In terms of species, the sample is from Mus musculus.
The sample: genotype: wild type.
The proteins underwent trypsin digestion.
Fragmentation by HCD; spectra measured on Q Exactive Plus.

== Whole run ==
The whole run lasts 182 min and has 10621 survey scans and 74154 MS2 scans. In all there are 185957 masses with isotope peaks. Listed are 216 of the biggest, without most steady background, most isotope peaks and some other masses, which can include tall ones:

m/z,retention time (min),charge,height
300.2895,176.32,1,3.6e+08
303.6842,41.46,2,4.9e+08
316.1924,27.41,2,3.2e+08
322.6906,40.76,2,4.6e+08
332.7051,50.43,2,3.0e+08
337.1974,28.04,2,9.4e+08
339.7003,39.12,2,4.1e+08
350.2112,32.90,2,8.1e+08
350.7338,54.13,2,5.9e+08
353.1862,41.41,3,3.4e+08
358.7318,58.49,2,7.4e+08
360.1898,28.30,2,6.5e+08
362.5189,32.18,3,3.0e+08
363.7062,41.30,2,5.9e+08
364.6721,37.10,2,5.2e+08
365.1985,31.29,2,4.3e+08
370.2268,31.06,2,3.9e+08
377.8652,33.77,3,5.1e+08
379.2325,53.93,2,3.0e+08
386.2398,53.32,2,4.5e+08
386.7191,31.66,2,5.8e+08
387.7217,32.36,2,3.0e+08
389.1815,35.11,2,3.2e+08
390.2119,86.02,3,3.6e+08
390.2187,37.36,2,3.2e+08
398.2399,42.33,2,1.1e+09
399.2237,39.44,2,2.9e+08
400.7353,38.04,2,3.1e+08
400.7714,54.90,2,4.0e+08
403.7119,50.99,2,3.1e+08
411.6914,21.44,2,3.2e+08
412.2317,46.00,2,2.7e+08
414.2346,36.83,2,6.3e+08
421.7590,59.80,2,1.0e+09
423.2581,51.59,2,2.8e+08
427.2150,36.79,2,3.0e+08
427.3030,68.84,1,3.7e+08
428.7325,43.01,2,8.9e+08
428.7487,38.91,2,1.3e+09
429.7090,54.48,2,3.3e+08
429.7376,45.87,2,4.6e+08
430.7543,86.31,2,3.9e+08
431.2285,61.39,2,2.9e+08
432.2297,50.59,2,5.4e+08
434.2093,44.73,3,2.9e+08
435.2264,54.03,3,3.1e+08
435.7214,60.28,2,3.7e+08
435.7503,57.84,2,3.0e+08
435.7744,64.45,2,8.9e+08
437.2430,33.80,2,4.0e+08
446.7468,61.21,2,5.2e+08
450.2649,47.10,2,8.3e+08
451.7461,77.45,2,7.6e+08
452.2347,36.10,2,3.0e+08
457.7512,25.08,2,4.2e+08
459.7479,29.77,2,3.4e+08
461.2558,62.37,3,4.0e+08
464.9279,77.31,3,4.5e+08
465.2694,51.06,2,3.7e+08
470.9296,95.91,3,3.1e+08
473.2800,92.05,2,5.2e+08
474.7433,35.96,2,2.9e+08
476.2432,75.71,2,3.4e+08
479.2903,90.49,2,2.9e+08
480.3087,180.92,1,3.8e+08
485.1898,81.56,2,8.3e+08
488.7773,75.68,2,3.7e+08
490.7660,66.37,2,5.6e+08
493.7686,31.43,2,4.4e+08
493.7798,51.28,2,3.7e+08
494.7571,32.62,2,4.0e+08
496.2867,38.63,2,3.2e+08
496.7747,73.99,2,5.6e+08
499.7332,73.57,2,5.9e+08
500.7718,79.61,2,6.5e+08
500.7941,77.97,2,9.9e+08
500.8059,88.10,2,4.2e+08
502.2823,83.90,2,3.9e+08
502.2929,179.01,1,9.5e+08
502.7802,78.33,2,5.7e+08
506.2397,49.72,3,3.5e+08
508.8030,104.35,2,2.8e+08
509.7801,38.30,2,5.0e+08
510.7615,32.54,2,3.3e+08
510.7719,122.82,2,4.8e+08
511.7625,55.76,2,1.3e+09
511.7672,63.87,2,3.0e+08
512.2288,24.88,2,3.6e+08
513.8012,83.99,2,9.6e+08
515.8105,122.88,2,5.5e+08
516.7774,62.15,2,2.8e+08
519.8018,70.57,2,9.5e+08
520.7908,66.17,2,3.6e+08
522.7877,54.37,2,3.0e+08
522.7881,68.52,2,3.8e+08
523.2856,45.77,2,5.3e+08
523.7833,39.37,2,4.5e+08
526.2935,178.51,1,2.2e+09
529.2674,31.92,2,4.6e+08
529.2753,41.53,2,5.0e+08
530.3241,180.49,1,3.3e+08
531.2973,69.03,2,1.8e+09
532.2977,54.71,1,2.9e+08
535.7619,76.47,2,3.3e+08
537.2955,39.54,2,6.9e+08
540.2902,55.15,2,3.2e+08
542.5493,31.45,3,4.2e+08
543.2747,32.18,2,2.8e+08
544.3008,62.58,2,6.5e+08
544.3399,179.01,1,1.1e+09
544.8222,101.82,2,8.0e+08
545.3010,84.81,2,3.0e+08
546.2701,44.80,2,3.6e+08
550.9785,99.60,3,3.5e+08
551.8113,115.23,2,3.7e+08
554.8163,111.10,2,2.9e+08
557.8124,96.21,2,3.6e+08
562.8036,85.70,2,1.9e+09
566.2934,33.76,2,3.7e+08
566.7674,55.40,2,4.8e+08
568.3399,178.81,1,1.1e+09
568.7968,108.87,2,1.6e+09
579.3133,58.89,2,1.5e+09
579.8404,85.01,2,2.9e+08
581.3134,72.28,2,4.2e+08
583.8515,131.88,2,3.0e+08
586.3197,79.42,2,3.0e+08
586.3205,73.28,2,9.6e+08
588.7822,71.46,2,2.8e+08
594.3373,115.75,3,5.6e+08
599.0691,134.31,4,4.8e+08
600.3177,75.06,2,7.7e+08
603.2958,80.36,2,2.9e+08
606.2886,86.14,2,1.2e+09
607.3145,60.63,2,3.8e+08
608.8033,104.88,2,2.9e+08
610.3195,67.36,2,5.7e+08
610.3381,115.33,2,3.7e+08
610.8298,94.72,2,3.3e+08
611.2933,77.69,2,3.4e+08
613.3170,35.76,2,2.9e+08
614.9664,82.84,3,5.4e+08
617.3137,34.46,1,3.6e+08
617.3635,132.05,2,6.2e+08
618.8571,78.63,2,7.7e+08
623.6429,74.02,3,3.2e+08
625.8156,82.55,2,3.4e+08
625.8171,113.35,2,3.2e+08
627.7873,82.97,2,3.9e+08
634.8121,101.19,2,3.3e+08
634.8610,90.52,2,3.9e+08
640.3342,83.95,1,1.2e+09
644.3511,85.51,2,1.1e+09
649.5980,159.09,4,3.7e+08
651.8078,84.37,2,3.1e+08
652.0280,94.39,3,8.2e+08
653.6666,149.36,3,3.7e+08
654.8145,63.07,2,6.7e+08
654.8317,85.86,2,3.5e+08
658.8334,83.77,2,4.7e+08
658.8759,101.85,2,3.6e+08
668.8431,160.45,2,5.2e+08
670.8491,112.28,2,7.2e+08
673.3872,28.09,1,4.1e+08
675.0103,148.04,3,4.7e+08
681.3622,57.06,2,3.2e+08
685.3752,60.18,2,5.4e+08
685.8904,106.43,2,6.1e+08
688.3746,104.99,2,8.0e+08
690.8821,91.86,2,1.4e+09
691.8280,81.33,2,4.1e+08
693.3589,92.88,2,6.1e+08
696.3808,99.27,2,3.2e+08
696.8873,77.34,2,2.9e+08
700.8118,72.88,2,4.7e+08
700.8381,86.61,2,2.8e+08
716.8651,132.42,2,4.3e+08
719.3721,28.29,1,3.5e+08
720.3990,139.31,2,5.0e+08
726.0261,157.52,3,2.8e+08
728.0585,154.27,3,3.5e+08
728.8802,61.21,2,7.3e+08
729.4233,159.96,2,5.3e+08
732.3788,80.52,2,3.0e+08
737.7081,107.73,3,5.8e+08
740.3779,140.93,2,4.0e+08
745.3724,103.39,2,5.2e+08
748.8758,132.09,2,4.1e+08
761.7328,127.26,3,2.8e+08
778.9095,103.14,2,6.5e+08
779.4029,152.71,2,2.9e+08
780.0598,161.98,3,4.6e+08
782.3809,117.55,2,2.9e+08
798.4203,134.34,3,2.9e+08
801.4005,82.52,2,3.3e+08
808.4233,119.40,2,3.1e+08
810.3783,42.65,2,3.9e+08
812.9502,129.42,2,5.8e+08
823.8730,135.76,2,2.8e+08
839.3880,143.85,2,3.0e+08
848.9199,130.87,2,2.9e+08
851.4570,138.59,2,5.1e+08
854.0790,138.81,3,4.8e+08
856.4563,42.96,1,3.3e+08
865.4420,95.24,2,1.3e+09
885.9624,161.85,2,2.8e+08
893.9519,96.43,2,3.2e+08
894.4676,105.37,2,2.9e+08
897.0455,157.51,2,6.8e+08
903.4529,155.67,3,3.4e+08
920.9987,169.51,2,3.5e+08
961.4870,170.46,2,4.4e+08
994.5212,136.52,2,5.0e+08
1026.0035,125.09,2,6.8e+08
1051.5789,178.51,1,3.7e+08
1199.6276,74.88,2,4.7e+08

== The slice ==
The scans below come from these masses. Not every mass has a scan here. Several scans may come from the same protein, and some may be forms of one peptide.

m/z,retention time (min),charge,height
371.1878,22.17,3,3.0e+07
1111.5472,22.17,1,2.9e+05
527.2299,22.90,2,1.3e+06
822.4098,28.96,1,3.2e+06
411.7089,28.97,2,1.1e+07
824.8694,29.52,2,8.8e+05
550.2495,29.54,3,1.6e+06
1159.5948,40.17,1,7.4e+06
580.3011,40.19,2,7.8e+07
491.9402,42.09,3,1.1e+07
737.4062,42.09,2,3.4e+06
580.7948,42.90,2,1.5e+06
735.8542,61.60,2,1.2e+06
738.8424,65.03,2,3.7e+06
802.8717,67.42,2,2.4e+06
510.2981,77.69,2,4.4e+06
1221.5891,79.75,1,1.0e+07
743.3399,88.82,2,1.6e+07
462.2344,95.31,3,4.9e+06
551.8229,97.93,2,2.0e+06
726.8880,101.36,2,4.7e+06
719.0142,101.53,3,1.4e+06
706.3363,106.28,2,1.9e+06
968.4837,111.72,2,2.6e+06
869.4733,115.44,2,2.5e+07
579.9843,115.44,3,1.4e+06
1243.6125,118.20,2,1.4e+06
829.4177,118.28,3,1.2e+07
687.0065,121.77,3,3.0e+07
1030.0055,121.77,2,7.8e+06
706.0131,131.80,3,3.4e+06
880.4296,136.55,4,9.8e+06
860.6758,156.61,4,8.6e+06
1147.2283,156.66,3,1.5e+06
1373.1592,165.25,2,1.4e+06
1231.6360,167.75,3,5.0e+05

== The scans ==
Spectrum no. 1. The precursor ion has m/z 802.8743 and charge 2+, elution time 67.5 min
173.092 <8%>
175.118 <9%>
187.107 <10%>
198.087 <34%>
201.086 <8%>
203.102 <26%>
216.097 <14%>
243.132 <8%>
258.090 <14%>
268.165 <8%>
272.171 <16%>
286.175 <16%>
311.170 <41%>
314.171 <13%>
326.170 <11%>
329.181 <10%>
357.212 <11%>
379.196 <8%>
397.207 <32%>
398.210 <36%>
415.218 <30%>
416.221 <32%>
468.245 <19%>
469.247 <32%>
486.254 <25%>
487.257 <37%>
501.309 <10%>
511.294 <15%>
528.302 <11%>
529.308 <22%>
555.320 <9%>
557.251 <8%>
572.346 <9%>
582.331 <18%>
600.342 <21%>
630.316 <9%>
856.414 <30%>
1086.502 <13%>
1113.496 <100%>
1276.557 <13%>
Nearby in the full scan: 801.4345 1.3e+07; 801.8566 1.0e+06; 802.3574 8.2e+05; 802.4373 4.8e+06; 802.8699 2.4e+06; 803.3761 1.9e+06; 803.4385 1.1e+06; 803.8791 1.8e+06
Peak annotations: 175.12: y1+ | 630.32: y5+ | 856.41: y7+ | 1113.50: y9+ | 557.25: y9++ | 1276.56: y10+ | 216.10: b2+ | 329.18: b3+ | 198.09: b2-H2O+ | 311.17: b3-H2O+
Peptide call: [Carbamidomethyl]-ASLYPC[Carbamidomethyl]PETPQER [moderate, 65%]; or other [very low, 35%]
From: V-type proton ATPase 116 kDa subunit a 1 (Atp6v0a1, Q9Z1G4), if the peptide is right

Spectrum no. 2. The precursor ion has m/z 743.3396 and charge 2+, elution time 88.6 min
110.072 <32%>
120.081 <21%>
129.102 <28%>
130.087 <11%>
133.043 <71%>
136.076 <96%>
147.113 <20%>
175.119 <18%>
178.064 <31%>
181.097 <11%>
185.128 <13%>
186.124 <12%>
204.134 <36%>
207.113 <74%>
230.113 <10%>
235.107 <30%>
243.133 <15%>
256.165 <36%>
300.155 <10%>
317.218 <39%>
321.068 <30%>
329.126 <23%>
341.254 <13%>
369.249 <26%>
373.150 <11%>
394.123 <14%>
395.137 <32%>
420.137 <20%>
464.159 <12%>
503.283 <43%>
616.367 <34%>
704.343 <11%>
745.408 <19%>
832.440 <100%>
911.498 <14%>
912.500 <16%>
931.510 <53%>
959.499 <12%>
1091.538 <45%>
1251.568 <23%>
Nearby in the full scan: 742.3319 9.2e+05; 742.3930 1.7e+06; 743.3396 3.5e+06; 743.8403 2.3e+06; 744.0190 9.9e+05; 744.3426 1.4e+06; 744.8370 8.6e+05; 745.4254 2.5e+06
Peak annotations: 147.11: y1+ | 204.13: y2+ | 317.22: y3+ | 503.28: y5+ | 616.37: y6+ | 745.41: y7+ | 832.44: y8+ | 931.51: y9+ | 1091.54: y10+ | 1251.57: y11+ | 235.11: b2+ | 395.14: b3+ | 129.10: y1-H2O+ | 130.09: y1-NH3+ | 186.12: y2-H2O+ | 207.11: a2+ | 243.13: internal EL | 300.16: internal ELG | 321.07: internal C[Carbamidomethyl]C[Carbamidomethyl] | 420.14: internal C[Carbamidomethyl]C[Carbamidomethyl]V | 133.04: immonium C(cam) | 136.08: immonium Y
Peptide call: AYC[Carbamidomethyl]C[Carbamidomethyl]VSELGELGK [very high, 99%]
From: V-type proton ATPase 116 kDa subunit a 1 (Atp6v0a1, Q9Z1G4)

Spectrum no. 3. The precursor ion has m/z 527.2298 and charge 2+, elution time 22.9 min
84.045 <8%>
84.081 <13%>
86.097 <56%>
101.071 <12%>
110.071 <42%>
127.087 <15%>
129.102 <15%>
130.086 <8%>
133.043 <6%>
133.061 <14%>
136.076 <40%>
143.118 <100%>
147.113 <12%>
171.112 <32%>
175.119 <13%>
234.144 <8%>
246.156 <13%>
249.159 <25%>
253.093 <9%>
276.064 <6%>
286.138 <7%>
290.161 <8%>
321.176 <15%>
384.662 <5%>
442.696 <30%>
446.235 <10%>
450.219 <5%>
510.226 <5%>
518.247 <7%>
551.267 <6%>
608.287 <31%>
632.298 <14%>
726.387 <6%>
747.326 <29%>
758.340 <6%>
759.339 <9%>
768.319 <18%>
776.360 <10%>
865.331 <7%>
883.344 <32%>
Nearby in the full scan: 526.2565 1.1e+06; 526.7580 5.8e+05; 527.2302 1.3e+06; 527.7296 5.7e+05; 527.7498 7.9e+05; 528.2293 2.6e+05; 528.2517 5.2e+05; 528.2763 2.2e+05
Peak annotations: 147.11: y1+ | 234.14: y2+ | 321.18: y3+ | 450.22: y4+ | 551.27: y5+ | 608.29: y6+ | 768.32: y7+ | 384.66: y7++ | 883.34: y8+ | 171.11: b2+ | 286.14: b3+ | 129.10: y1-H2O+ | 130.09: y1-NH3+ | 865.33: y8-H2O+ | 143.12: a2+ | 276.06: internal DC[Carbamidomethyl] | 84.05: immonium E-H2O | 84.08: immonium K-NH3 | 86.10: immonium L/I | 133.04: immonium C(cam)
Peptide call: GLDC[Carbamidomethyl]GTESSK [very high, 99%]
From: Phosphoglycerate kinase 1 (Pgk1, P09411)

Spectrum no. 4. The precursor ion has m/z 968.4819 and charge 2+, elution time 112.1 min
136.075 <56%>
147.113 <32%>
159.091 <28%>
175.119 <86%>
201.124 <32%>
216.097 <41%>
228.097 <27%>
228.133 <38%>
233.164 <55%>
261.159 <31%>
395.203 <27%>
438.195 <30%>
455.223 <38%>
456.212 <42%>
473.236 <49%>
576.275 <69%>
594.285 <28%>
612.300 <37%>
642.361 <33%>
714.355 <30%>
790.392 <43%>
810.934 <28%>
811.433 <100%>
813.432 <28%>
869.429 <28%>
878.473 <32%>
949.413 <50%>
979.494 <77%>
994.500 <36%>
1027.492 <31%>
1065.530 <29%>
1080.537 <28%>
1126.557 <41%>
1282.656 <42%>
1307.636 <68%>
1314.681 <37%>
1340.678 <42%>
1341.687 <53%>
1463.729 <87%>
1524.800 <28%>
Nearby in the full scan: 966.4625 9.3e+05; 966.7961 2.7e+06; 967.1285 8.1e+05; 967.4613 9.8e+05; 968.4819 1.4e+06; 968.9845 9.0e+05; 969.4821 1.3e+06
Peak annotations: 576.28: y5+ | 994.50: y9+ | 1065.53: y10+ | 1307.64: y12+ | 1463.73: y14+ | 473.24: b5+ | 228.10: b3-H2O+ | 455.22: b5-H2O+ | 456.21: b5-NH3+ | 612.30: b7-NH3+ | 869.43: b18-NH3++ | 395.20: internal HSAV | 136.08: immonium Y
Peptide call: GSTNLGVNQAGFTLHSAVY [high, 90%]
From: Alpha-adducin (Add1, Q9QYC0)

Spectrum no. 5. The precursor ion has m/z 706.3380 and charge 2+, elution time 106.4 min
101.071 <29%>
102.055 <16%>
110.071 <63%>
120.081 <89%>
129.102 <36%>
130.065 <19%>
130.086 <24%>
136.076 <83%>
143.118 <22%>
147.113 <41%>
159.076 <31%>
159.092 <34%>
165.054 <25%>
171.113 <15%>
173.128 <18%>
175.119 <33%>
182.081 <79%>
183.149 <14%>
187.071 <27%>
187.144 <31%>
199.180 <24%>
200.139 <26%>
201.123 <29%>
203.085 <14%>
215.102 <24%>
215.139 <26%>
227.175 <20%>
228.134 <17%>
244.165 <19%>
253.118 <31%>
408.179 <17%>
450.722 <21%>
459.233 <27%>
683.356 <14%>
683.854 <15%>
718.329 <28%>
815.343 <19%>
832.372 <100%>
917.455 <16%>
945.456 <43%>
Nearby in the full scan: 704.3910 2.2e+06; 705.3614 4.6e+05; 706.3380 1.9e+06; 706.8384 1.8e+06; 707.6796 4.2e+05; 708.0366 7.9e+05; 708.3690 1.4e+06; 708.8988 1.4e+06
Peak annotations: 182.08: y1+ | 253.12: y2+ | 718.33: b6+ | 832.37: b7+ | 945.46: b8+ | 815.34: b7-NH3+ | 408.18: b7-NH3++ | 159.08: internal DA-CO | 187.07: internal DA | 200.14: internal NI-CO | 215.10: internal VD | 228.13: internal NI | 101.07: immonium Q | 110.07: immonium H | 120.08: immonium F | 136.08: immonium Y
Peptide call: FTHGFQNIVDAY [high, 85%]; or other [very low, 15%]
From: V-type proton ATPase 116 kDa subunit a 1 (Atp6v0a1, Q9Z1G4)

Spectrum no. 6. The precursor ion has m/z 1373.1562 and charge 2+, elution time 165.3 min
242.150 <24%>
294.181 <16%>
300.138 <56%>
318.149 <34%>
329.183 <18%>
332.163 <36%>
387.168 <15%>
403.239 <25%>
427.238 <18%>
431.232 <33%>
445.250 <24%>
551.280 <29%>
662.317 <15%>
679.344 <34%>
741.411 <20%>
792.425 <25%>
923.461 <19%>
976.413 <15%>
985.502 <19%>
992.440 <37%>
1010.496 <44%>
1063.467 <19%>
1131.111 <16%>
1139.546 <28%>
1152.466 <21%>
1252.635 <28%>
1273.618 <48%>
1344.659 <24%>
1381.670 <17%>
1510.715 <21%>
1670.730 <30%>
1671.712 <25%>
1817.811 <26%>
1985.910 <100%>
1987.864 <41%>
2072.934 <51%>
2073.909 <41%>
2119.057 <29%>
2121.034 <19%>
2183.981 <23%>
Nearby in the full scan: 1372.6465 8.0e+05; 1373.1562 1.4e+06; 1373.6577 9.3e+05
Peak annotations: 294.18: y2+ | 551.28: y4+ | 679.34: y5+ | 792.43: y6+ | 923.46: y7+ | 1010.50: y8+ | 1139.55: y9+ | 1252.64: y10+ | 1381.67: y11+ | 1510.72: y12+ | 1670.73: y13+ | 1817.81: y14+ | 1985.91: y16+ | 2072.93: y17+ | 318.15: b3+ | 431.23: b4+ | 662.32: y5-NH3+ | 2183.98: y18-NH3+ | 300.14: b3-H2O+ | 403.24: a4+ | 242.15: internal LQ | 329.18: internal LQS | 332.16: internal SMI | 445.25: internal SMIL
Peptide call: VSMILQSPAFC[Carbamidomethyl]EELESMIQEQFK selected as M+1 [very high, 99%]
From: Alpha-adducin (Add1, Q9QYC0)

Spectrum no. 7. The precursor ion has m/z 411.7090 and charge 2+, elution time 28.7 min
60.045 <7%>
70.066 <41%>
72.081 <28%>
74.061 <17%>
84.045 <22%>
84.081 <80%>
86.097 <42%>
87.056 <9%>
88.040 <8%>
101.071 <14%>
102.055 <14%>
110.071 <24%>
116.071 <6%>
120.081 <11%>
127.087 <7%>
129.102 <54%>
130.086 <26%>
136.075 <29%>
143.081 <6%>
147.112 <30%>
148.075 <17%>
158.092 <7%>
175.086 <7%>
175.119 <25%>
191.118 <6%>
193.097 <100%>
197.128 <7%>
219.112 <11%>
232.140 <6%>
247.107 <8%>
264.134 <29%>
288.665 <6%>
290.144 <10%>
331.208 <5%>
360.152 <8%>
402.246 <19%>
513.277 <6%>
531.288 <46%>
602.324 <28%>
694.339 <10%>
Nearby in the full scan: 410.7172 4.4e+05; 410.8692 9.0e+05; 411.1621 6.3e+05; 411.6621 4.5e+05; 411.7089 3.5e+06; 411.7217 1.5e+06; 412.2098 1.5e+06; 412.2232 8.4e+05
Peak annotations: 175.12: y1+ | 232.14: y2+ | 331.21: y3+ | 402.25: y4+ | 531.29: y5+ | 602.32: y6+ | 158.09: y1-NH3+ | 513.28: y5-H2O+ | 193.10: a1+ | 264.13: a2+ | 72.08: immonium V | 84.05: immonium E-H2O | 102.06: immonium E | 136.08: immonium Y
Peptide call: [Carbamidomethyl]-YAEAVGR [high, 85%]; or other [very low, 15%]
From: Phosphoglycerate kinase 1 (Pgk1, P09411)

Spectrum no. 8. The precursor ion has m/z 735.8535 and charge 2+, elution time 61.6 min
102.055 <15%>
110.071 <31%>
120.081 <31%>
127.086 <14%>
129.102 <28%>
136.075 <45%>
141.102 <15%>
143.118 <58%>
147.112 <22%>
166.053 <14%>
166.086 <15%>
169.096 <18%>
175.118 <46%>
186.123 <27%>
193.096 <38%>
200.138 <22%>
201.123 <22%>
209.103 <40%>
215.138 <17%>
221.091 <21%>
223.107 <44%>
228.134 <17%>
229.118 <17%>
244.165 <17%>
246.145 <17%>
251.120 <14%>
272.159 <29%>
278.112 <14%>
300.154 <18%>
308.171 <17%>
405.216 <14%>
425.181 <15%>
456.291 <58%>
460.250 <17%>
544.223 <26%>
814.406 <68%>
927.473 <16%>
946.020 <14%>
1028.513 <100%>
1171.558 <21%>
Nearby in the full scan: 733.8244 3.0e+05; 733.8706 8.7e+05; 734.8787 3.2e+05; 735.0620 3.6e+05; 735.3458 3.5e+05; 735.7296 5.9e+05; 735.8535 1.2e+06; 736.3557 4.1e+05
Peak annotations: 175.12: y1+ | 460.25: y4+ | 814.41: y7+ | 1171.56: y10+ | 300.15: b2+ | 544.22: b4+ | 143.12: a1+ | 272.16: a2+ | 102.06: immonium E
Peptide call: [Carbamidomethyl]-LEEDLPQEPTSR [very low, 30%]; or LE[Carbamidomethyl]EDLPQEPTSR [very low, 5%]; or other [moderate, 65%]
Same sequence; the site is what is uncertain.
From: Alpha-adducin (Add1, Q9QYC0), if the peptide is right

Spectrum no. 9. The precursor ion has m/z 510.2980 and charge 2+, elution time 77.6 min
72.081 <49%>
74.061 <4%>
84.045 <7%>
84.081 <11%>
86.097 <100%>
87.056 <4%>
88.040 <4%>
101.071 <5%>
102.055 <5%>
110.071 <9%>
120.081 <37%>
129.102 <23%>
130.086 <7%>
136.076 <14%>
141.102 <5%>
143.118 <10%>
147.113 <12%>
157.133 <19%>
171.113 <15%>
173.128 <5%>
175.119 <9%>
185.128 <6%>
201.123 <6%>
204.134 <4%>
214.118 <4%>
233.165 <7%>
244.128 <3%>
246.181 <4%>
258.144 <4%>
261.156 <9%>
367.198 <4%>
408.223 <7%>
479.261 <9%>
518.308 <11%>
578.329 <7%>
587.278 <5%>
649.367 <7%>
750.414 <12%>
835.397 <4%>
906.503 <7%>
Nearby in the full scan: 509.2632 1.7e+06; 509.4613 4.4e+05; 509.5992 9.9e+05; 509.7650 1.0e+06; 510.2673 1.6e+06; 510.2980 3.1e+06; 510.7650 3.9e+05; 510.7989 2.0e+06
Peak annotations: 147.11: y1+ | 261.16: y2+ | 408.22: y3+ | 479.26: y4+ | 578.33: y5+ | 649.37: y6+ | 750.41: y7+ | 906.50: y9+ | 171.11: b2+ | 129.10: y1-H2O+ | 130.09: y1-NH3+ | 244.13: y2-NH3+ | 367.20: y7-NH3++ | 143.12: a2+ | 173.13: internal VT-CO | 201.12: internal VT | 258.14: internal GVT | 72.08: immonium V | 74.06: immonium T | 84.08: immonium K-NH3 | 86.10: immonium L/I | 87.06: immonium N | 120.08: immonium F
Peptide call: IGVTAVAFNK [very high, 99%]
From: ATP synthase peripheral stalk subunit F6, mitochondrial (Atp5pf, P97450)

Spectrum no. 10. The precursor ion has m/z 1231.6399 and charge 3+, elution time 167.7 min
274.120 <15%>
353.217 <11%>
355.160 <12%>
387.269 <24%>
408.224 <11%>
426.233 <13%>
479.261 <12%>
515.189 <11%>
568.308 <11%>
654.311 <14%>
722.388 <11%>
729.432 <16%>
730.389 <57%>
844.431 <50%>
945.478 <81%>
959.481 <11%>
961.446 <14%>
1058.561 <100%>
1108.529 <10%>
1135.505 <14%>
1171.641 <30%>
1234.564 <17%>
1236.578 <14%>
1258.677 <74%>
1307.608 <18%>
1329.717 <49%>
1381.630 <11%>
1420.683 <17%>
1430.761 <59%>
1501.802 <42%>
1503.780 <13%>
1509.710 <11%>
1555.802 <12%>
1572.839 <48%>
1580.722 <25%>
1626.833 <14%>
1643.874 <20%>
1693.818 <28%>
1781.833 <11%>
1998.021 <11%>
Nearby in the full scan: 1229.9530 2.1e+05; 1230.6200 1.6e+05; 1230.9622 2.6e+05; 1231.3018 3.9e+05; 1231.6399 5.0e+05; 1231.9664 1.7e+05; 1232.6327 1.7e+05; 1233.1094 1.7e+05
Peak annotations: 387.27: y3+ | 730.39: y6+ | 844.43: y7+ | 945.48: y8+ | 1058.56: y9+ | 1171.64: y10+ | 1258.68: y11+ | 1329.72: y12+ | 1430.76: y13+ | 1501.80: y14+ | 1572.84: y15+ | 1643.87: y16+ | 274.12: b2+ | 1135.51: b9+ | 1234.56: b10+ | 1381.63: b11+ | 1509.71: b12+ | 1580.72: b13+ | 1693.82: b14+ | 1555.80: y15-NH3+ | 1626.83: y16-NH3+ | 353.22: internal PLAA | 355.16: internal PQE | 426.23: internal LTNP | 515.19: internal C[Carbamidomethyl]PQE
Peptide call: LC[Carbamidomethyl]PQEC[Carbamidomethyl]PHIVFQAISGPLAAATASILTNPMDVIR selected as M+2 [very high, 99%]
From: Solute carrier family 25 member 44 (Slc25a44, Q8BGF9)

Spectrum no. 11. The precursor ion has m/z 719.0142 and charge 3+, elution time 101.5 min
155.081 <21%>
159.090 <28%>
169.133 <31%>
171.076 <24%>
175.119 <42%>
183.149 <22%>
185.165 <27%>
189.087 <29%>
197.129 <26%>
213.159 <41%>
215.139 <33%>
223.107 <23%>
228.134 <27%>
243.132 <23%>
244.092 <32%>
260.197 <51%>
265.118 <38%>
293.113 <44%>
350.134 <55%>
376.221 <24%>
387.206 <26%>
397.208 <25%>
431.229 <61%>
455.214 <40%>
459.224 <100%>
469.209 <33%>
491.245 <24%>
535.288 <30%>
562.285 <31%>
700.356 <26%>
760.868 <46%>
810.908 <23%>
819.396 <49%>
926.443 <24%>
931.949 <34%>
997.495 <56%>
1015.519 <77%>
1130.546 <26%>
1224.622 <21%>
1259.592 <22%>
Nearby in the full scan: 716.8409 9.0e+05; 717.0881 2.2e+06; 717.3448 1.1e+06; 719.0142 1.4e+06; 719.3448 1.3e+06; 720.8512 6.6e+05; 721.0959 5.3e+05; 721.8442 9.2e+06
Peak annotations: 819.40: y7+ | 1015.52: y9+ | 1130.55: y10+ | 1259.59: y11+ | 997.50: y9-H2O+
Peptide call: QAEIENPLEDPVTGDYVHK selected as M+1 [low, 40%]; or QAEIEN[Deamidated]PLEDPVTGDYVHK [very low, 15%]; or other [low, 45%]
From: V-type proton ATPase 116 kDa subunit a 1 (Atp6v0a1, Q9Z1G4), if the peptide is right

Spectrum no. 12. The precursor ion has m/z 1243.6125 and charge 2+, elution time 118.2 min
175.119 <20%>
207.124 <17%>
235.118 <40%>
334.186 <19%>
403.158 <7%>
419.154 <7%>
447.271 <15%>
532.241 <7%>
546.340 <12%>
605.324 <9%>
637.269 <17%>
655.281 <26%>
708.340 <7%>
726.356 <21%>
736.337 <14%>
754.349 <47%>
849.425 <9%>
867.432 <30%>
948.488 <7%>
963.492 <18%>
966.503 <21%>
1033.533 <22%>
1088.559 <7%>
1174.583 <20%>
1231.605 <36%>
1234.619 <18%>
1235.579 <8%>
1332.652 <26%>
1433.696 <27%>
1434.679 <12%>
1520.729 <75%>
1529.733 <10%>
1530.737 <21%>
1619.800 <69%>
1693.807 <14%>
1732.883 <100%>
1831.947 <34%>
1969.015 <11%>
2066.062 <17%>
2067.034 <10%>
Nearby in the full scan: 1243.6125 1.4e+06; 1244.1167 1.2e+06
Peak annotations: 175.12: y1+ | 605.32: y5+ | 963.49: y8+ | 1174.58: y10+ | 1231.61: y11+ | 1332.65: y12+ | 1433.70: y13+ | 1520.73: y14+ | 1619.80: y15+ | 1732.88: y16+ | 1831.95: y17+ | 1969.02: y18+ | 2066.06: y19+ | 1033.53: y19++ | 655.28: b5+ | 754.35: b6+ | 867.43: b7+ | 966.50: b8+ | 1088.56: y20-H2O++ | 403.16: b3-H2O+ | 637.27: b5-H2O+ | 736.34: b6-H2O+ | 849.43: b7-H2O+ | 948.49: b8-H2O+ | 726.36: a6+ | 1234.62: p-H2O++ | 207.12: internal PH-CO | 235.12: internal PH | 334.19: internal PHV | 447.27: internal PHVI | 546.34: internal PHVIV
Peptide call: EYQPHVIVSTTGPNPFNTLTDR [high, 90%]
From: Alpha-adducin (Add1, Q9QYC0)

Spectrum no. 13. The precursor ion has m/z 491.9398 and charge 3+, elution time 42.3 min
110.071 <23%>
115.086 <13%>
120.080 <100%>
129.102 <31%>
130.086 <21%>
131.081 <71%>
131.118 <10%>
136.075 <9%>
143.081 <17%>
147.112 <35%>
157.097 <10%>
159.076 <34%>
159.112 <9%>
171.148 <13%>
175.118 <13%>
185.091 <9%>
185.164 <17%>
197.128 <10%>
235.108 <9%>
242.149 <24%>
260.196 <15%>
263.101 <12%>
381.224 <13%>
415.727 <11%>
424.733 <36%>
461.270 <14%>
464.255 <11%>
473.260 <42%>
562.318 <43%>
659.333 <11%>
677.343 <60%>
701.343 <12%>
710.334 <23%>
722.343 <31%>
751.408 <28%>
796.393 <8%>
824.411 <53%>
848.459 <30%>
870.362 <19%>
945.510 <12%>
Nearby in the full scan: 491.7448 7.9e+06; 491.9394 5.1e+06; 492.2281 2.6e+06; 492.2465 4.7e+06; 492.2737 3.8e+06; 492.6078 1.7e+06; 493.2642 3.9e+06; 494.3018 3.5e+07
Peak annotations: 147.11: y1+ | 381.22: y3+ | 751.41: y7+ | 848.46: y8+ | 424.73: y8++ | 945.51: y9+ | 473.26: y9++ | 143.08: b2+ | 242.15: b3+ | 129.10: y1-H2O+ | 130.09: y1-NH3+ | 415.73: y8-H2O++ | 464.26: y9-H2O++ | 115.09: a2+ | 110.07: immonium H
Peptide call: AAVVTSPPPTTAPHK [very high, 99%]
From: Alpha-adducin (Add1, Q9QYC0)

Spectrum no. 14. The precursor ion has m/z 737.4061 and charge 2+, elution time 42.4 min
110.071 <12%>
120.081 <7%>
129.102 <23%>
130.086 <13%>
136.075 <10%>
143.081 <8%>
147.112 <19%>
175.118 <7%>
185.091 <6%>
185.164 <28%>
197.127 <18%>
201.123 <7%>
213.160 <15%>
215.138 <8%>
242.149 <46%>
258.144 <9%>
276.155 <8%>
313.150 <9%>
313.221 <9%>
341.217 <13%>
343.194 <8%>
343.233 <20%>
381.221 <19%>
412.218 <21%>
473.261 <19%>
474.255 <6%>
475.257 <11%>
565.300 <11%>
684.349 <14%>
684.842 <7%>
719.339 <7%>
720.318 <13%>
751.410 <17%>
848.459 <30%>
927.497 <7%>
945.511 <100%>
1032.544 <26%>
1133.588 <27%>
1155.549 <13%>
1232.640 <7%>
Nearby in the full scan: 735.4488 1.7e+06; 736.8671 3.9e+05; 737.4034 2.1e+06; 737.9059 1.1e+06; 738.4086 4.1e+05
The same neutral mass as scan 13, in a different charge state and at about the same time. Shared peaks include scan 13's b2+, b3+, y1+, y3+, y7+, y8+, y9+ and y9++.
Peak annotations: 147.11: y1+ | 381.22: y3+ | 751.41: y7+ | 848.46: y8+ | 945.51: y9+ | 473.26: y9++ | 1032.54: y10+ | 1133.59: y11+ | 143.08: b2+ | 242.15: b3+ | 341.22: b4+ | 129.10: y1-H2O+ | 130.09: y1-NH3+ | 927.50: y9-H2O+ | 313.22: a4+ | 185.09: internal SP | 201.12: internal VT | 110.07: immonium H
Peptide call: AAVVTSPPPTTAPHK [very high, 99%]
From: Alpha-adducin (Add1, Q9QYC0)

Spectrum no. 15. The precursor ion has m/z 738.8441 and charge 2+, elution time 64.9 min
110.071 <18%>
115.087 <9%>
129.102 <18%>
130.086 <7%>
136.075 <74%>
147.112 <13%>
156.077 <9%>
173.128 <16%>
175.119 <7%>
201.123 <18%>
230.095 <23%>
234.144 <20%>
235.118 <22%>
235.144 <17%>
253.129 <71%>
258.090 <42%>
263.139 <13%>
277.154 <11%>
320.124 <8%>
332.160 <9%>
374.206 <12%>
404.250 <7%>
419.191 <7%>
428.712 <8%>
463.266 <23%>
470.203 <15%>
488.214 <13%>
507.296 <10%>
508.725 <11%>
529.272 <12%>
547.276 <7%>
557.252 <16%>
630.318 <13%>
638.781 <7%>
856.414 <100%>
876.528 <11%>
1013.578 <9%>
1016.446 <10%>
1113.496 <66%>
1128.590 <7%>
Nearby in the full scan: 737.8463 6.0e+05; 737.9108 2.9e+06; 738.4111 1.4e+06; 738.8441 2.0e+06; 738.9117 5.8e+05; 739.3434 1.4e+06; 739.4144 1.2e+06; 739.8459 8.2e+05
Peak annotations: 175.12: y1+ | 529.27: y4+ | 630.32: y5+ | 856.41: y7+ | 428.71: y7++ | 1016.45: y8+ | 508.73: y8++ | 1113.50: y9+ | 557.25: y9++ | 638.78: y10++ | 201.12: b2+ | 173.13: a2+ | 230.10: internal PC[Carbamidomethyl]-CO | 258.09: internal PC[Carbamidomethyl] | 277.15: internal LY | 374.21: internal LYP | 136.08: immonium Y
Peptide call: SLYPC[Carbamidomethyl]PETPQER [very high, 99%]
From: V-type proton ATPase 116 kDa subunit a 1 (Atp6v0a1, Q9Z1G4)

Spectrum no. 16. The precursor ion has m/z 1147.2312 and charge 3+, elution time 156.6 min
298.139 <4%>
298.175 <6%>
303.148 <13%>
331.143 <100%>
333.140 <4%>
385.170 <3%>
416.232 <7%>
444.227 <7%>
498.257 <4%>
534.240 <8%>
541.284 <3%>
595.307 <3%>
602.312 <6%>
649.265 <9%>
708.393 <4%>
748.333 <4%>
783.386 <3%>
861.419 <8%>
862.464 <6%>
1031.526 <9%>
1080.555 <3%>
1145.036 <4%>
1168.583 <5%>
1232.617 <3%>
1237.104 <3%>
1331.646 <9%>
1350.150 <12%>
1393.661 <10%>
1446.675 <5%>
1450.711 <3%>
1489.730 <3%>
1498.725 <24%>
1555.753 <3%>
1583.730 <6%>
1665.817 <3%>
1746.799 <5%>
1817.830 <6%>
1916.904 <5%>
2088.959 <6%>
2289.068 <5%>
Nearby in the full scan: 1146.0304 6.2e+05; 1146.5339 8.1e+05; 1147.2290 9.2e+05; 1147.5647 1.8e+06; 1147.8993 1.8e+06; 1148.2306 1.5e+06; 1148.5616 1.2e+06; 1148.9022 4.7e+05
Peak annotations: 534.24: y4+ | 649.27: y5+ | 748.33: y6+ | 861.42: y7+ | 1031.53: y9+ | 1168.58: y10+ | 1331.65: y11+ | 1446.68: y12+ | 1583.73: y13+ | 1746.80: y14+ | 1817.83: y15+ | 1916.90: y16+ | 2088.96: y18+ | 2289.07: y20+ | 1145.04: y20++ | 1237.10: y22++ | 1350.15: y24++ | 1393.66: y25++ | 1498.73: y27++ | 331.14: b3+ | 444.23: b4+ | 541.28: b5+ | 1489.73: y27-H2O++ | 303.15: a3+ | 416.23: a4+ | 298.14: internal PEA | 298.18: internal PIS | 385.17: internal SPEA | 498.26: internal PEALS | 595.31: internal PISPEA
Peptide call: C[Carbamidomethyl]GLLPISPEALSLGDVAYHDYHGILVDEEEK [very high, 99%]
From: Alpha-adducin (Add1, Q9QYC0)

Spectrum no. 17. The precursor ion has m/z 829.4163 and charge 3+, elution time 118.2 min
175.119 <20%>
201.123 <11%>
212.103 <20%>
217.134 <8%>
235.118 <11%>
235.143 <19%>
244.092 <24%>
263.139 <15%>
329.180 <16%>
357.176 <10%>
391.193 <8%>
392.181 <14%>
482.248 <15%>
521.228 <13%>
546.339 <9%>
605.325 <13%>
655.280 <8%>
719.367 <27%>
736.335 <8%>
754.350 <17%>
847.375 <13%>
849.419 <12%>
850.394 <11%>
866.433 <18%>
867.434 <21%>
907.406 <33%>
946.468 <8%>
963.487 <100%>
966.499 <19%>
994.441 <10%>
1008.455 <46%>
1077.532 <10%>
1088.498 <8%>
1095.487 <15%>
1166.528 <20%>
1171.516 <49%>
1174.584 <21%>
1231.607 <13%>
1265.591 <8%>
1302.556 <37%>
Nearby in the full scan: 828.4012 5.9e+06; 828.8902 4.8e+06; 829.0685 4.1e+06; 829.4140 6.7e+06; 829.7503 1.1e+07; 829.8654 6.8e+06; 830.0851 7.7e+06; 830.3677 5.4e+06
The same neutral mass as scan 12, at another charge and at about the same time. Recurring here: scan 12's b6+, b7+, b8+, y1+, y5+, y8+, y10+ and y11+.
Peak annotations: 175.12: y1+ | 391.19: y3+ | 605.33: y5+ | 719.37: y6+ | 866.43: y7+ | 963.49: y8+ | 482.25: y8++ | 1077.53: y9+ | 1174.58: y10+ | 1231.61: y11+ | 655.28: b5+ | 754.35: b6+ | 867.43: b7+ | 966.50: b8+ | 946.47: y8-NH3+ | 736.34: b6-H2O+ | 849.42: b7-H2O+ | 212.10: internal PN | 235.12: internal PH | 329.18: internal NTL | 357.18: internal TTGP | 546.34: internal PHVIV
Peptide call: EYQPHVIVSTTGPNPFNTLTDR [very high, 99%]
From: Alpha-adducin (Add1, Q9QYC0)

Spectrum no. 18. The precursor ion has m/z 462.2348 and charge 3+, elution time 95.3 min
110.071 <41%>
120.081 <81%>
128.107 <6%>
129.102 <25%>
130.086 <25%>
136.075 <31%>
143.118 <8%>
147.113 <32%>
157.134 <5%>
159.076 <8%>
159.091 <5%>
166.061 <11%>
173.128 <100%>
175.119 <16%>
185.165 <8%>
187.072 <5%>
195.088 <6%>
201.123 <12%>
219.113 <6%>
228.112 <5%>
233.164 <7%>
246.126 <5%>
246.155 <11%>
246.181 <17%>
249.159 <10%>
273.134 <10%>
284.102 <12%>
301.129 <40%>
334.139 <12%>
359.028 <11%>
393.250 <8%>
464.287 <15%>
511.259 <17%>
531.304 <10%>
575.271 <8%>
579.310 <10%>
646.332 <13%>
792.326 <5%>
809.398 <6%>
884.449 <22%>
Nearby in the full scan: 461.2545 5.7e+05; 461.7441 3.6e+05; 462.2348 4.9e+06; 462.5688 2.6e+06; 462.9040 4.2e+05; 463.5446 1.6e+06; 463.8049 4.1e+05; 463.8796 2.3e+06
Peak annotations: 147.11: y1+ | 246.18: y2+ | 393.25: y3+ | 464.29: y4+ | 579.31: y5+ | 884.45: y8+ | 511.26: y9++ | 201.12: b2+ | 129.10: y1-H2O+ | 130.09: y1-NH3+ | 173.13: a2+ | 159.08: internal GT | 187.07: internal DA | 195.09: internal HG | 219.11: internal AF | 273.13: internal YH-CO | 301.13: internal YH | 334.14: internal FDA | 110.07: immonium H | 120.08: immonium F | 136.08: immonium Y
Peptide call: SLYHGTFDAFVK [very high, 99%]
From: Solute carrier family 25 member 44 (Slc25a44, Q8BGF9)

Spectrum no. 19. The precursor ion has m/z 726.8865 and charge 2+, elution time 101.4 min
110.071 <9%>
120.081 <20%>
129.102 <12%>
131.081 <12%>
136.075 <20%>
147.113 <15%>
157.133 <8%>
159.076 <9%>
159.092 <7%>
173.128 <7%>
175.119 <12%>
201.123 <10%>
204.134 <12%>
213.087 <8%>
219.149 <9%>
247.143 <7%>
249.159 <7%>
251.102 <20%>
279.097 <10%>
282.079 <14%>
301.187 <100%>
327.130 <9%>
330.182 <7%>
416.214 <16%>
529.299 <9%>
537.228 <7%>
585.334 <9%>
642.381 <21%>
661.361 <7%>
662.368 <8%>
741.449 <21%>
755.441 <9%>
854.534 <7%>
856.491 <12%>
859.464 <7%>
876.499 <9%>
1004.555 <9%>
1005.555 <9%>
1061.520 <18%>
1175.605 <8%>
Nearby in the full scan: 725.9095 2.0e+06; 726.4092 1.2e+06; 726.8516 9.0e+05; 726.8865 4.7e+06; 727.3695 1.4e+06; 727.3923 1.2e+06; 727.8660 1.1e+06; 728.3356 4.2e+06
Peak annotations: 147.11: y1+ | 204.13: y2+ | 301.19: y3+ | 416.21: y4+ | 529.30: y5+ | 642.38: y6+ | 741.45: y7+ | 854.53: y8+ | 159.08: b2+ | 129.10: y1-H2O+ | 131.08: a2+ | 213.09: internal PD | 327.13: internal PDN
Peptide call: SAGGPDNLVLLDPGK [very high, 99%]
From: Alpha-adducin (Add1, Q9QYC0)

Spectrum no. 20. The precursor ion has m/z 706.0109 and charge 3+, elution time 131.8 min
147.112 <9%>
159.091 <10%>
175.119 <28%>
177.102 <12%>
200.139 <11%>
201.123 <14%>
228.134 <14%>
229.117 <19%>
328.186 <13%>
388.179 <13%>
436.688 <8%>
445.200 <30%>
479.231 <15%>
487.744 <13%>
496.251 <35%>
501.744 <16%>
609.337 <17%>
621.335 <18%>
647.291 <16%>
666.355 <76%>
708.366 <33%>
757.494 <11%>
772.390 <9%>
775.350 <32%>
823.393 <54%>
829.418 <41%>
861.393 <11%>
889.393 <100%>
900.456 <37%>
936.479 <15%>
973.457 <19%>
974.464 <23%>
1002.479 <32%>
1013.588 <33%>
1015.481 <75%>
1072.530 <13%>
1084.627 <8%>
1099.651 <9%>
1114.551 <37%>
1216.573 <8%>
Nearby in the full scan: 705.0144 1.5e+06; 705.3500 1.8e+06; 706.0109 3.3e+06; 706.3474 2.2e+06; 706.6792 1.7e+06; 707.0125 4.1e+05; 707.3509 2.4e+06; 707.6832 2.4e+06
Peak annotations: 175.12: y1+ | 496.25: y4+ | 609.34: y5+ | 666.36: y6+ | 829.42: y7+ | 900.46: y8+ | 1015.48: y9+ | 1114.55: y10+ | 647.29: b5+ | 775.35: b6+ | 388.18: b6++ | 889.39: b7+ | 445.20: b7++ | 1002.48: b8+ | 501.74: b8++ | 1216.57: b10+ | 436.69: b7-NH3++ | 861.39: a7+ | 200.14: internal NI-CO | 228.13: internal NI | 328.19: internal IVD
Peptide call: FTH[Carbamidomethyl]GFQNIVDAYGIGTYR [low, 40%]; or [Carbamidomethyl]-FTHGFQNIVDAYGIGTYR [very low, 25%]; or other [very low, 35%]
Same sequence; the site is what is uncertain.
From: V-type proton ATPase 116 kDa subunit a 1 (Atp6v0a1, Q9Z1G4), if the peptide is right

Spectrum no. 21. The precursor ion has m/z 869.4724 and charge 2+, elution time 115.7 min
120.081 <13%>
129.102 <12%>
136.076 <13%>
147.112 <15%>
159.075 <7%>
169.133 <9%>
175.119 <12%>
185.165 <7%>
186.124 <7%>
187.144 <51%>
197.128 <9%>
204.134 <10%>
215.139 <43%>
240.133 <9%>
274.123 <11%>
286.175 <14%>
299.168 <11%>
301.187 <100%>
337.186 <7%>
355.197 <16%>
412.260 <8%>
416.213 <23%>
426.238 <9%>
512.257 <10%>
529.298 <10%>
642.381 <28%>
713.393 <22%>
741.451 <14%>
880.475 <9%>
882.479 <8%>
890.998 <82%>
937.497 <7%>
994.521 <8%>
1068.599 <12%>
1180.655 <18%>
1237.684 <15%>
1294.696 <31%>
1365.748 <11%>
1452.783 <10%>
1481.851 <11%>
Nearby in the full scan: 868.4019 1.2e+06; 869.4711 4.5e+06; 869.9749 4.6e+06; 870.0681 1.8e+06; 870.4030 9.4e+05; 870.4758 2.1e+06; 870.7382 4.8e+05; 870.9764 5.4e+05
Compared with scan 19, the neutral mass is about 285.17 Da heavier. Shared peaks include that scan's y1+, y2+, y3+, y4+, y5+, y6+ and y7+.
Peak annotations: 147.11: y1+ | 204.13: y2+ | 301.19: y3+ | 416.21: y4+ | 529.30: y5+ | 642.38: y6+ | 741.45: y7+ | 1180.66: y11+ | 1237.68: y12+ | 1294.70: y13+ | 215.14: b2+ | 286.18: b3+ | 129.10: y1-H2O+ | 186.12: y2-H2O+ | 197.13: b2-H2O+ | 355.20: b4-H2O+ | 426.24: b5-H2O+ | 187.14: a2+ | 159.08: internal AS
Peptide call: TLASAGGPDNLVLLDPGK [very high, 99%]
From: Alpha-adducin (Add1, Q9QYC0)

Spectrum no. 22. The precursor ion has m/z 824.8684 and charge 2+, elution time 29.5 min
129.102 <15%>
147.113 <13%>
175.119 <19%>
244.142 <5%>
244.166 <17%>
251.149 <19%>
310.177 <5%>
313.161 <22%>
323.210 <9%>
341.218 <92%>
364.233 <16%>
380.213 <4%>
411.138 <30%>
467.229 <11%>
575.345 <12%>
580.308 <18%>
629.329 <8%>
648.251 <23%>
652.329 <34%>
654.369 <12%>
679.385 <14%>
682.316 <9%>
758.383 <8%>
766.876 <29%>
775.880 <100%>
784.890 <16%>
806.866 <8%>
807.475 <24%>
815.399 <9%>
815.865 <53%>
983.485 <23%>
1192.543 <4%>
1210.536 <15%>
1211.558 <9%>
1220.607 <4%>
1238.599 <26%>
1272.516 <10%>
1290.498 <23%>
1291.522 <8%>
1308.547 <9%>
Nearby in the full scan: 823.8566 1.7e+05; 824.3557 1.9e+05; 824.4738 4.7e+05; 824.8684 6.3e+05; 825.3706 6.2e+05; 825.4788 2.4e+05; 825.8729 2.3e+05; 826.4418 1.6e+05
Peak annotations: 147.11: y1+ | 244.17: y2+ | 341.22: y3+ | 629.33: y7+ | 758.38: y8+ | 815.40: y9+ | 983.49: y11+ | 1238.60: y14+ | 244.14: b2+ | 411.14: b3+ | 1308.55: b14+ | 129.10: y1-H2O+ | 323.21: y3-H2O+ | 1220.61: y14-H2O+ | 313.16: b3-H3PO4+ | 467.23: b5-H3PO4+ | 648.25: b6-H2O+ | 1210.54: b14-H3PO4+ | 1290.50: b14-H2O+ | 1291.52: b14-NH3+ | 775.88: p-H3PO4++ | 815.87: p-H2O++
Peptide call: SRS[Phospho]PGTPAGEGSGSPPK [very high, 98%]
From: Alpha-adducin (Add1, Q9QYC0)

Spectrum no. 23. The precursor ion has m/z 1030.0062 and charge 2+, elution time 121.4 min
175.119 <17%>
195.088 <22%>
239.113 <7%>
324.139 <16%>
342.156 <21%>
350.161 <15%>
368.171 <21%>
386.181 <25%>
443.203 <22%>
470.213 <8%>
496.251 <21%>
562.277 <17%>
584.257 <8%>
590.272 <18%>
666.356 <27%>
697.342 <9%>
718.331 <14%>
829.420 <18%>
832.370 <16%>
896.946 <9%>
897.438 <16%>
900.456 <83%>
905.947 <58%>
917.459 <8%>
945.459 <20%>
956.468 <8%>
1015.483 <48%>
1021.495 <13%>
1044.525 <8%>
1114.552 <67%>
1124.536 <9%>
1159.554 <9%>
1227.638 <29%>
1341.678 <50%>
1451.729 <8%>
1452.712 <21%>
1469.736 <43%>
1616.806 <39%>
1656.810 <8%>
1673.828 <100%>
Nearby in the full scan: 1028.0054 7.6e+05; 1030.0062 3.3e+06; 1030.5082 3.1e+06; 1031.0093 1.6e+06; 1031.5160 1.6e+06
Compared with scan 5, the neutral mass is about 647.34 Da heavier. The peaks in common include that scan's b6+, b7+ and b8+. Shifted by that mass: that scan's y1+ to 829.42 (y7+ here), y2+ to 900.46 (y8+ here).
Peak annotations: 175.12: y1+ | 496.25: y4+ | 666.36: y6+ | 829.42: y7+ | 900.46: y8+ | 1015.48: y9+ | 1114.55: y10+ | 1227.64: y11+ | 1341.68: y12+ | 1469.74: y13+ | 1616.81: y14+ | 1673.83: y15+ | 905.95: y16++ | 956.47: y17++ | 386.18: b3+ | 443.20: b4+ | 590.27: b5+ | 718.33: b6+ | 832.37: b7+ | 945.46: b8+ | 1044.53: b9+ | 1159.55: b10+ | 1451.73: y13-H2O+ | 1452.71: y13-NH3+ | 1656.81: y15-NH3+ | 896.95: y16-H2O++ | 897.44: y16-NH3++ | 368.17: b3-H2O+ | 562.28: a5+ | 917.46: a8+ | 1021.50: p-NH3++ | 195.09: internal HG | 239.11: internal TH | 342.16: internal HGF | 470.21: internal HGFQ
Peptide call: FTHGFQNIVDAYGIGTYR [very high, 99%]
From: V-type proton ATPase 116 kDa subunit a 1 (Atp6v0a1, Q9Z1G4)

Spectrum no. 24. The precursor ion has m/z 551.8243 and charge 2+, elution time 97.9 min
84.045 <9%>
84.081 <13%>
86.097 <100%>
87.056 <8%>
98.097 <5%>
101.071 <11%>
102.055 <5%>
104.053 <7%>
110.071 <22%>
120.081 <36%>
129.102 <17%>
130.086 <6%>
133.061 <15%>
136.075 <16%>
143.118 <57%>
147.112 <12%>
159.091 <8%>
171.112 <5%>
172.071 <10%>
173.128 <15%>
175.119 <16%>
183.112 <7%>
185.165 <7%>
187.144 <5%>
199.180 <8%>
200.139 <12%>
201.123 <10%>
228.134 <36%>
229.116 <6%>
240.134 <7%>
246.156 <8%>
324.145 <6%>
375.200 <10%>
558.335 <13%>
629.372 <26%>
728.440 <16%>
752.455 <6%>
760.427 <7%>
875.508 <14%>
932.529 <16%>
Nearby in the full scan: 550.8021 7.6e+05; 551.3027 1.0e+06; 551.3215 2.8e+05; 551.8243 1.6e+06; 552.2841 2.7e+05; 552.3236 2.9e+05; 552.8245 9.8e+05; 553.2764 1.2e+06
Peak annotations: 175.12: y1+ | 558.34: y5+ | 629.37: y6+ | 728.44: y7+ | 875.51: y8+ | 932.53: y9+ | 171.11: b1+ | 228.13: b2+ | 375.20: b3+ | 143.12: a1+ | 200.14: a2+ | 86.10: immonium L/I | 87.06: immonium N | 120.08: immonium F
Peptide call: [Carbamidomethyl]-LGFVAGVINR [high, 85%]; or other [very low, 15%]
From: V-type proton ATPase 116 kDa subunit a 1 (Atp6v0a1, Q9Z1G4)

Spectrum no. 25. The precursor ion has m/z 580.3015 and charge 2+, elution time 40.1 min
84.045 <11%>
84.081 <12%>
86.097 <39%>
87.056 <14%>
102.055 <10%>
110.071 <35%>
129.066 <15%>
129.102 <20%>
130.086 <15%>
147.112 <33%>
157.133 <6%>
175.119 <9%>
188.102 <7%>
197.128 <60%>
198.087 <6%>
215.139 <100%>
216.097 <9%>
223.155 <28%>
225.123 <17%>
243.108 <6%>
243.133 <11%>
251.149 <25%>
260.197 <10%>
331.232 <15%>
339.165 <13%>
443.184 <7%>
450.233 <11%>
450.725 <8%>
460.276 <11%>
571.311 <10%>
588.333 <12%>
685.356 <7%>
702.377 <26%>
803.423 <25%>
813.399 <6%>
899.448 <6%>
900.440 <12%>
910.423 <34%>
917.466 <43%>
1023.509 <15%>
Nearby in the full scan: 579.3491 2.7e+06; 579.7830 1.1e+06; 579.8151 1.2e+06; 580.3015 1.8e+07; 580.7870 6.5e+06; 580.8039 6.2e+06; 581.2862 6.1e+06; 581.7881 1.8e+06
Peak annotations: 147.11: y1+ | 260.20: y2+ | 331.23: y3+ | 460.28: y4+ | 588.33: y5+ | 702.38: y6+ | 803.42: y7+ | 917.47: y8+ | 243.13: b2+ | 129.10: y1-H2O+ | 130.09: y1-NH3+ | 571.31: y5-NH3+ | 685.36: y6-NH3+ | 899.45: y8-H2O+ | 900.44: y8-NH3+ | 450.23: y8-H2O++ | 450.73: y8-NH3++ | 225.12: b2-H2O+ | 339.17: b3-H2O+ | 102.06: a1+ | 215.14: a2+ | 188.10: internal NT-CO | 198.09: internal NT-H2O | 216.10: internal NT | 243.11: internal NQ | 443.18: internal NQEA | 84.05: immonium E-H2O | 84.08: immonium K-NH3 | 86.10: immonium L/I | 87.06: immonium N
Peptide call: EINTNQEALK [very high, 99%]
From: V-type proton ATPase 116 kDa subunit a 1 (Atp6v0a1, Q9Z1G4)

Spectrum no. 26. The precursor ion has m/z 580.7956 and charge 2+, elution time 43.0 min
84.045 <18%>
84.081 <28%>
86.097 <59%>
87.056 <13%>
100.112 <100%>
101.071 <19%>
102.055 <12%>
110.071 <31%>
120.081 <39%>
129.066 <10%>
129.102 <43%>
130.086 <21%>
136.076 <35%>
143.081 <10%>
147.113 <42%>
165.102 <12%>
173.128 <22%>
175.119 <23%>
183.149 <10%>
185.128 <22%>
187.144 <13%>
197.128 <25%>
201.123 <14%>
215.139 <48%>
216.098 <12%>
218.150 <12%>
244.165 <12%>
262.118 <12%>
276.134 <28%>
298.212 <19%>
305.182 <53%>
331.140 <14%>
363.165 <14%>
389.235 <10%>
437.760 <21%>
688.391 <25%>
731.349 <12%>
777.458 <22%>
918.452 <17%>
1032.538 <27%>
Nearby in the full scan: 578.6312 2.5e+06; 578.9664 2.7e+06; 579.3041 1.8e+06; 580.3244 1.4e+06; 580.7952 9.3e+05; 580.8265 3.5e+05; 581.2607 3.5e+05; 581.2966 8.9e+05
Peak annotations: 147.11: y1+ | 918.45: y8+ | 129.10: y1-H2O+ | 130.09: y1-NH3+ | 102.06: a1+ | 215.14: a2+ | 84.05: immonium E-H2O | 84.08: immonium K-NH3 | 86.10: immonium L/I | 87.06: immonium N | 101.07: immonium Q
Peptide call: EIN[Deamidated]TNQEALK [very low, 35%]; or EINTN[Deamidated]QEALK [very low, 10%]; or EINTNQ[Deamidated]EALK [very low, 5%]; or other [low, 50%]
Same sequence; the site is what is uncertain.
From: V-type proton ATPase 116 kDa subunit a 1 (Atp6v0a1, Q9Z1G4), if the peptide is right

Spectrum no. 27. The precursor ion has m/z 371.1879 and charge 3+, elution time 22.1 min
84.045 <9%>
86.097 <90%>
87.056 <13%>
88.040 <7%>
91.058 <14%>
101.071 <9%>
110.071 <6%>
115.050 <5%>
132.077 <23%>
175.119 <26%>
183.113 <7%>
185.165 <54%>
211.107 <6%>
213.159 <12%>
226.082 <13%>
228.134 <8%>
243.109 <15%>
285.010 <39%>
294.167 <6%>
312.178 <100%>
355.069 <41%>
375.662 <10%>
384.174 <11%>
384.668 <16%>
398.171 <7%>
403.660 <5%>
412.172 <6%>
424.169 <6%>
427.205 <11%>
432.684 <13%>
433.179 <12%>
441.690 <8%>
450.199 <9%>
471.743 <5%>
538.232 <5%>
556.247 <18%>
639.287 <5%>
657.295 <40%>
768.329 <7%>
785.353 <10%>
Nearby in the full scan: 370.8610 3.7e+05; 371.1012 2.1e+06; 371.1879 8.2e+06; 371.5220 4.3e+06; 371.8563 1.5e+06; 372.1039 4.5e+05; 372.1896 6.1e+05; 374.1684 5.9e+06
Peak annotations: 175.12: y1+ | 312.18: y2+ | 427.21: y3+ | 556.25: y4+ | 657.30: y5+ | 785.35: y6+ | 450.20: y7++ | 213.16: b2+ | 294.17: y2-H2O+ | 538.23: y4-H2O+ | 639.29: y5-H2O+ | 768.33: y6-NH3+ | 384.17: y6-H2O++ | 384.67: y6-NH3++ | 441.69: y7-NH3++ | 185.17: a2+ | 228.13: internal LN | 243.11: internal NQ | 84.05: immonium E-H2O | 86.10: immonium L/I | 87.06: immonium N | 88.04: immonium D | 101.07: immonium Q | 110.07: immonium H
Peptide call: VLNQTEDHR [very high, 99%]
From: V-type proton ATPase 116 kDa subunit a 1 (Atp6v0a1, Q9Z1G4)

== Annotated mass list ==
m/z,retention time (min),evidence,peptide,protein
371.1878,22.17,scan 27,VLNQTEDHR,Atp6v0a1
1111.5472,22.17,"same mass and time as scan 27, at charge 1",VLNQTEDHR,Atp6v0a1
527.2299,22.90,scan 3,GLDC[Carbamidomethyl]GTESSK,Pgk1
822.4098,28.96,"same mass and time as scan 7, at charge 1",[Carbamidomethyl]-YAEAVGR,Pgk1
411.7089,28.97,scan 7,[Carbamidomethyl]-YAEAVGR,Pgk1
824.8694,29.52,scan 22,SRS[Phospho]PGTPAGEGSGSPPK,Add1
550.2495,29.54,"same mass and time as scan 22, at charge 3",SRS[Phospho]PGTPAGEGSGSPPK,Add1
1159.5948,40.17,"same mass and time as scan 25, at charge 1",EINTNQEALK,Atp6v0a1
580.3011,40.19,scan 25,EINTNQEALK,Atp6v0a1
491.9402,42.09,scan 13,AAVVTSPPPTTAPHK,Add1
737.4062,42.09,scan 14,AAVVTSPPPTTAPHK,Add1
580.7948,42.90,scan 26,EIN[Deamidated]TNQEALK (only a guess),"Atp6v0a1, if the peptide is right"
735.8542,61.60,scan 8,[Carbamidomethyl]-LEEDLPQEPTSR (only a guess),"Add1, if the peptide is right"
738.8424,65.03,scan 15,SLYPC[Carbamidomethyl]PETPQER,Atp6v0a1
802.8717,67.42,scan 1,[Carbamidomethyl]-ASLYPC[Carbamidomethyl]PETPQER (uncertain),"Atp6v0a1, if the peptide is right"
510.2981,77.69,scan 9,IGVTAVAFNK,Atp5pf
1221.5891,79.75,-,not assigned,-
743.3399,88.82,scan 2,AYC[Carbamidomethyl]C[Carbamidomethyl]VSELGELGK,Atp6v0a1
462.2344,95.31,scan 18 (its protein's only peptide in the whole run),SLYHGTFDAFVK,Slc25a44 (rests on one peptide)
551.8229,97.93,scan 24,[Carbamidomethyl]-LGFVAGVINR,Atp6v0a1
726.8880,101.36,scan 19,SAGGPDNLVLLDPGK,Add1
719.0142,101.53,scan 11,QAEIENPLEDPVTGDYVHK selected as M+1 (only a guess),"Atp6v0a1, if the peptide is right"
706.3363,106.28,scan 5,FTHGFQNIVDAY,Atp6v0a1
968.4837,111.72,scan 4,GSTNLGVNQAGFTLHSAVY,Add1
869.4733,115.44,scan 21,TLASAGGPDNLVLLDPGK,Add1
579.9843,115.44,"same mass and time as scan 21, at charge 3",TLASAGGPDNLVLLDPGK,Add1
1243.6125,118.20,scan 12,EYQPHVIVSTTGPNPFNTLTDR,Add1
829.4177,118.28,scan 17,EYQPHVIVSTTGPNPFNTLTDR,Add1
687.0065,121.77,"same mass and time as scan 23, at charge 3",FTHGFQNIVDAYGIGTYR,Atp6v0a1
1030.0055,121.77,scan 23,FTHGFQNIVDAYGIGTYR,Atp6v0a1
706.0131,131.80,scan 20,FTH[Carbamidomethyl]GFQNIVDAYGIGTYR (only a guess),"Atp6v0a1, if the peptide is right"
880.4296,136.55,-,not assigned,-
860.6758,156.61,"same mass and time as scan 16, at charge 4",C[Carbamidomethyl]GLLPISPEALSLGDVAYHDYHGILVDEEEK,Add1
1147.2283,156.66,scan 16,C[Carbamidomethyl]GLLPISPEALSLGDVAYHDYHGILVDEEEK,Add1
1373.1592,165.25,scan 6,VSMILQSPAFC[Carbamidomethyl]EELESMIQEQFK selected as M+1,Add1
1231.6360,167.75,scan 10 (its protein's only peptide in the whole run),LC[Carbamidomethyl]PQEC[Carbamidomethyl]PHIVFQAISGPLAAATASILTNPMDVIR selected as M+2,Slc25a44 (rests on one peptide)

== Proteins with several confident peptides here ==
- Scans 2, 5, 15, 23, 24, 25 and 27: 7 peptides of V-type proton ATPase 116 kDa subunit a 1 (Atp6v0a1, Q9Z1G4). These scans cover residues 22-34, 110-119, 175-184, 250-261, 278-286 and 377-394 of its 839 residues. Scans 1, 11, 20 and 26 may belong here too.
- Scans 3 and 7: 2 peptides of Phosphoglycerate kinase 1 (Pgk1, P09411). These scans cover residues 313-322 and 324-330 of its 417 residues.
- Scans 4, 6, 12, 13, 14, 16, 17, 19, 21 and 22: 8 peptides of Alpha-adducin (Add1, Q9QYC0). These scans cover residues 7-21, 58-80, 210-228, 253-283, 331-348, 353-369 and 549-570 of its 735 residues. Scan 8 may belong here too.
- Scans 10 and 18: 2 peptides of Solute carrier family 25 member 44 (Slc25a44, Q8BGF9). These scans cover residues 52-63 and 214-247 of its 314 residues.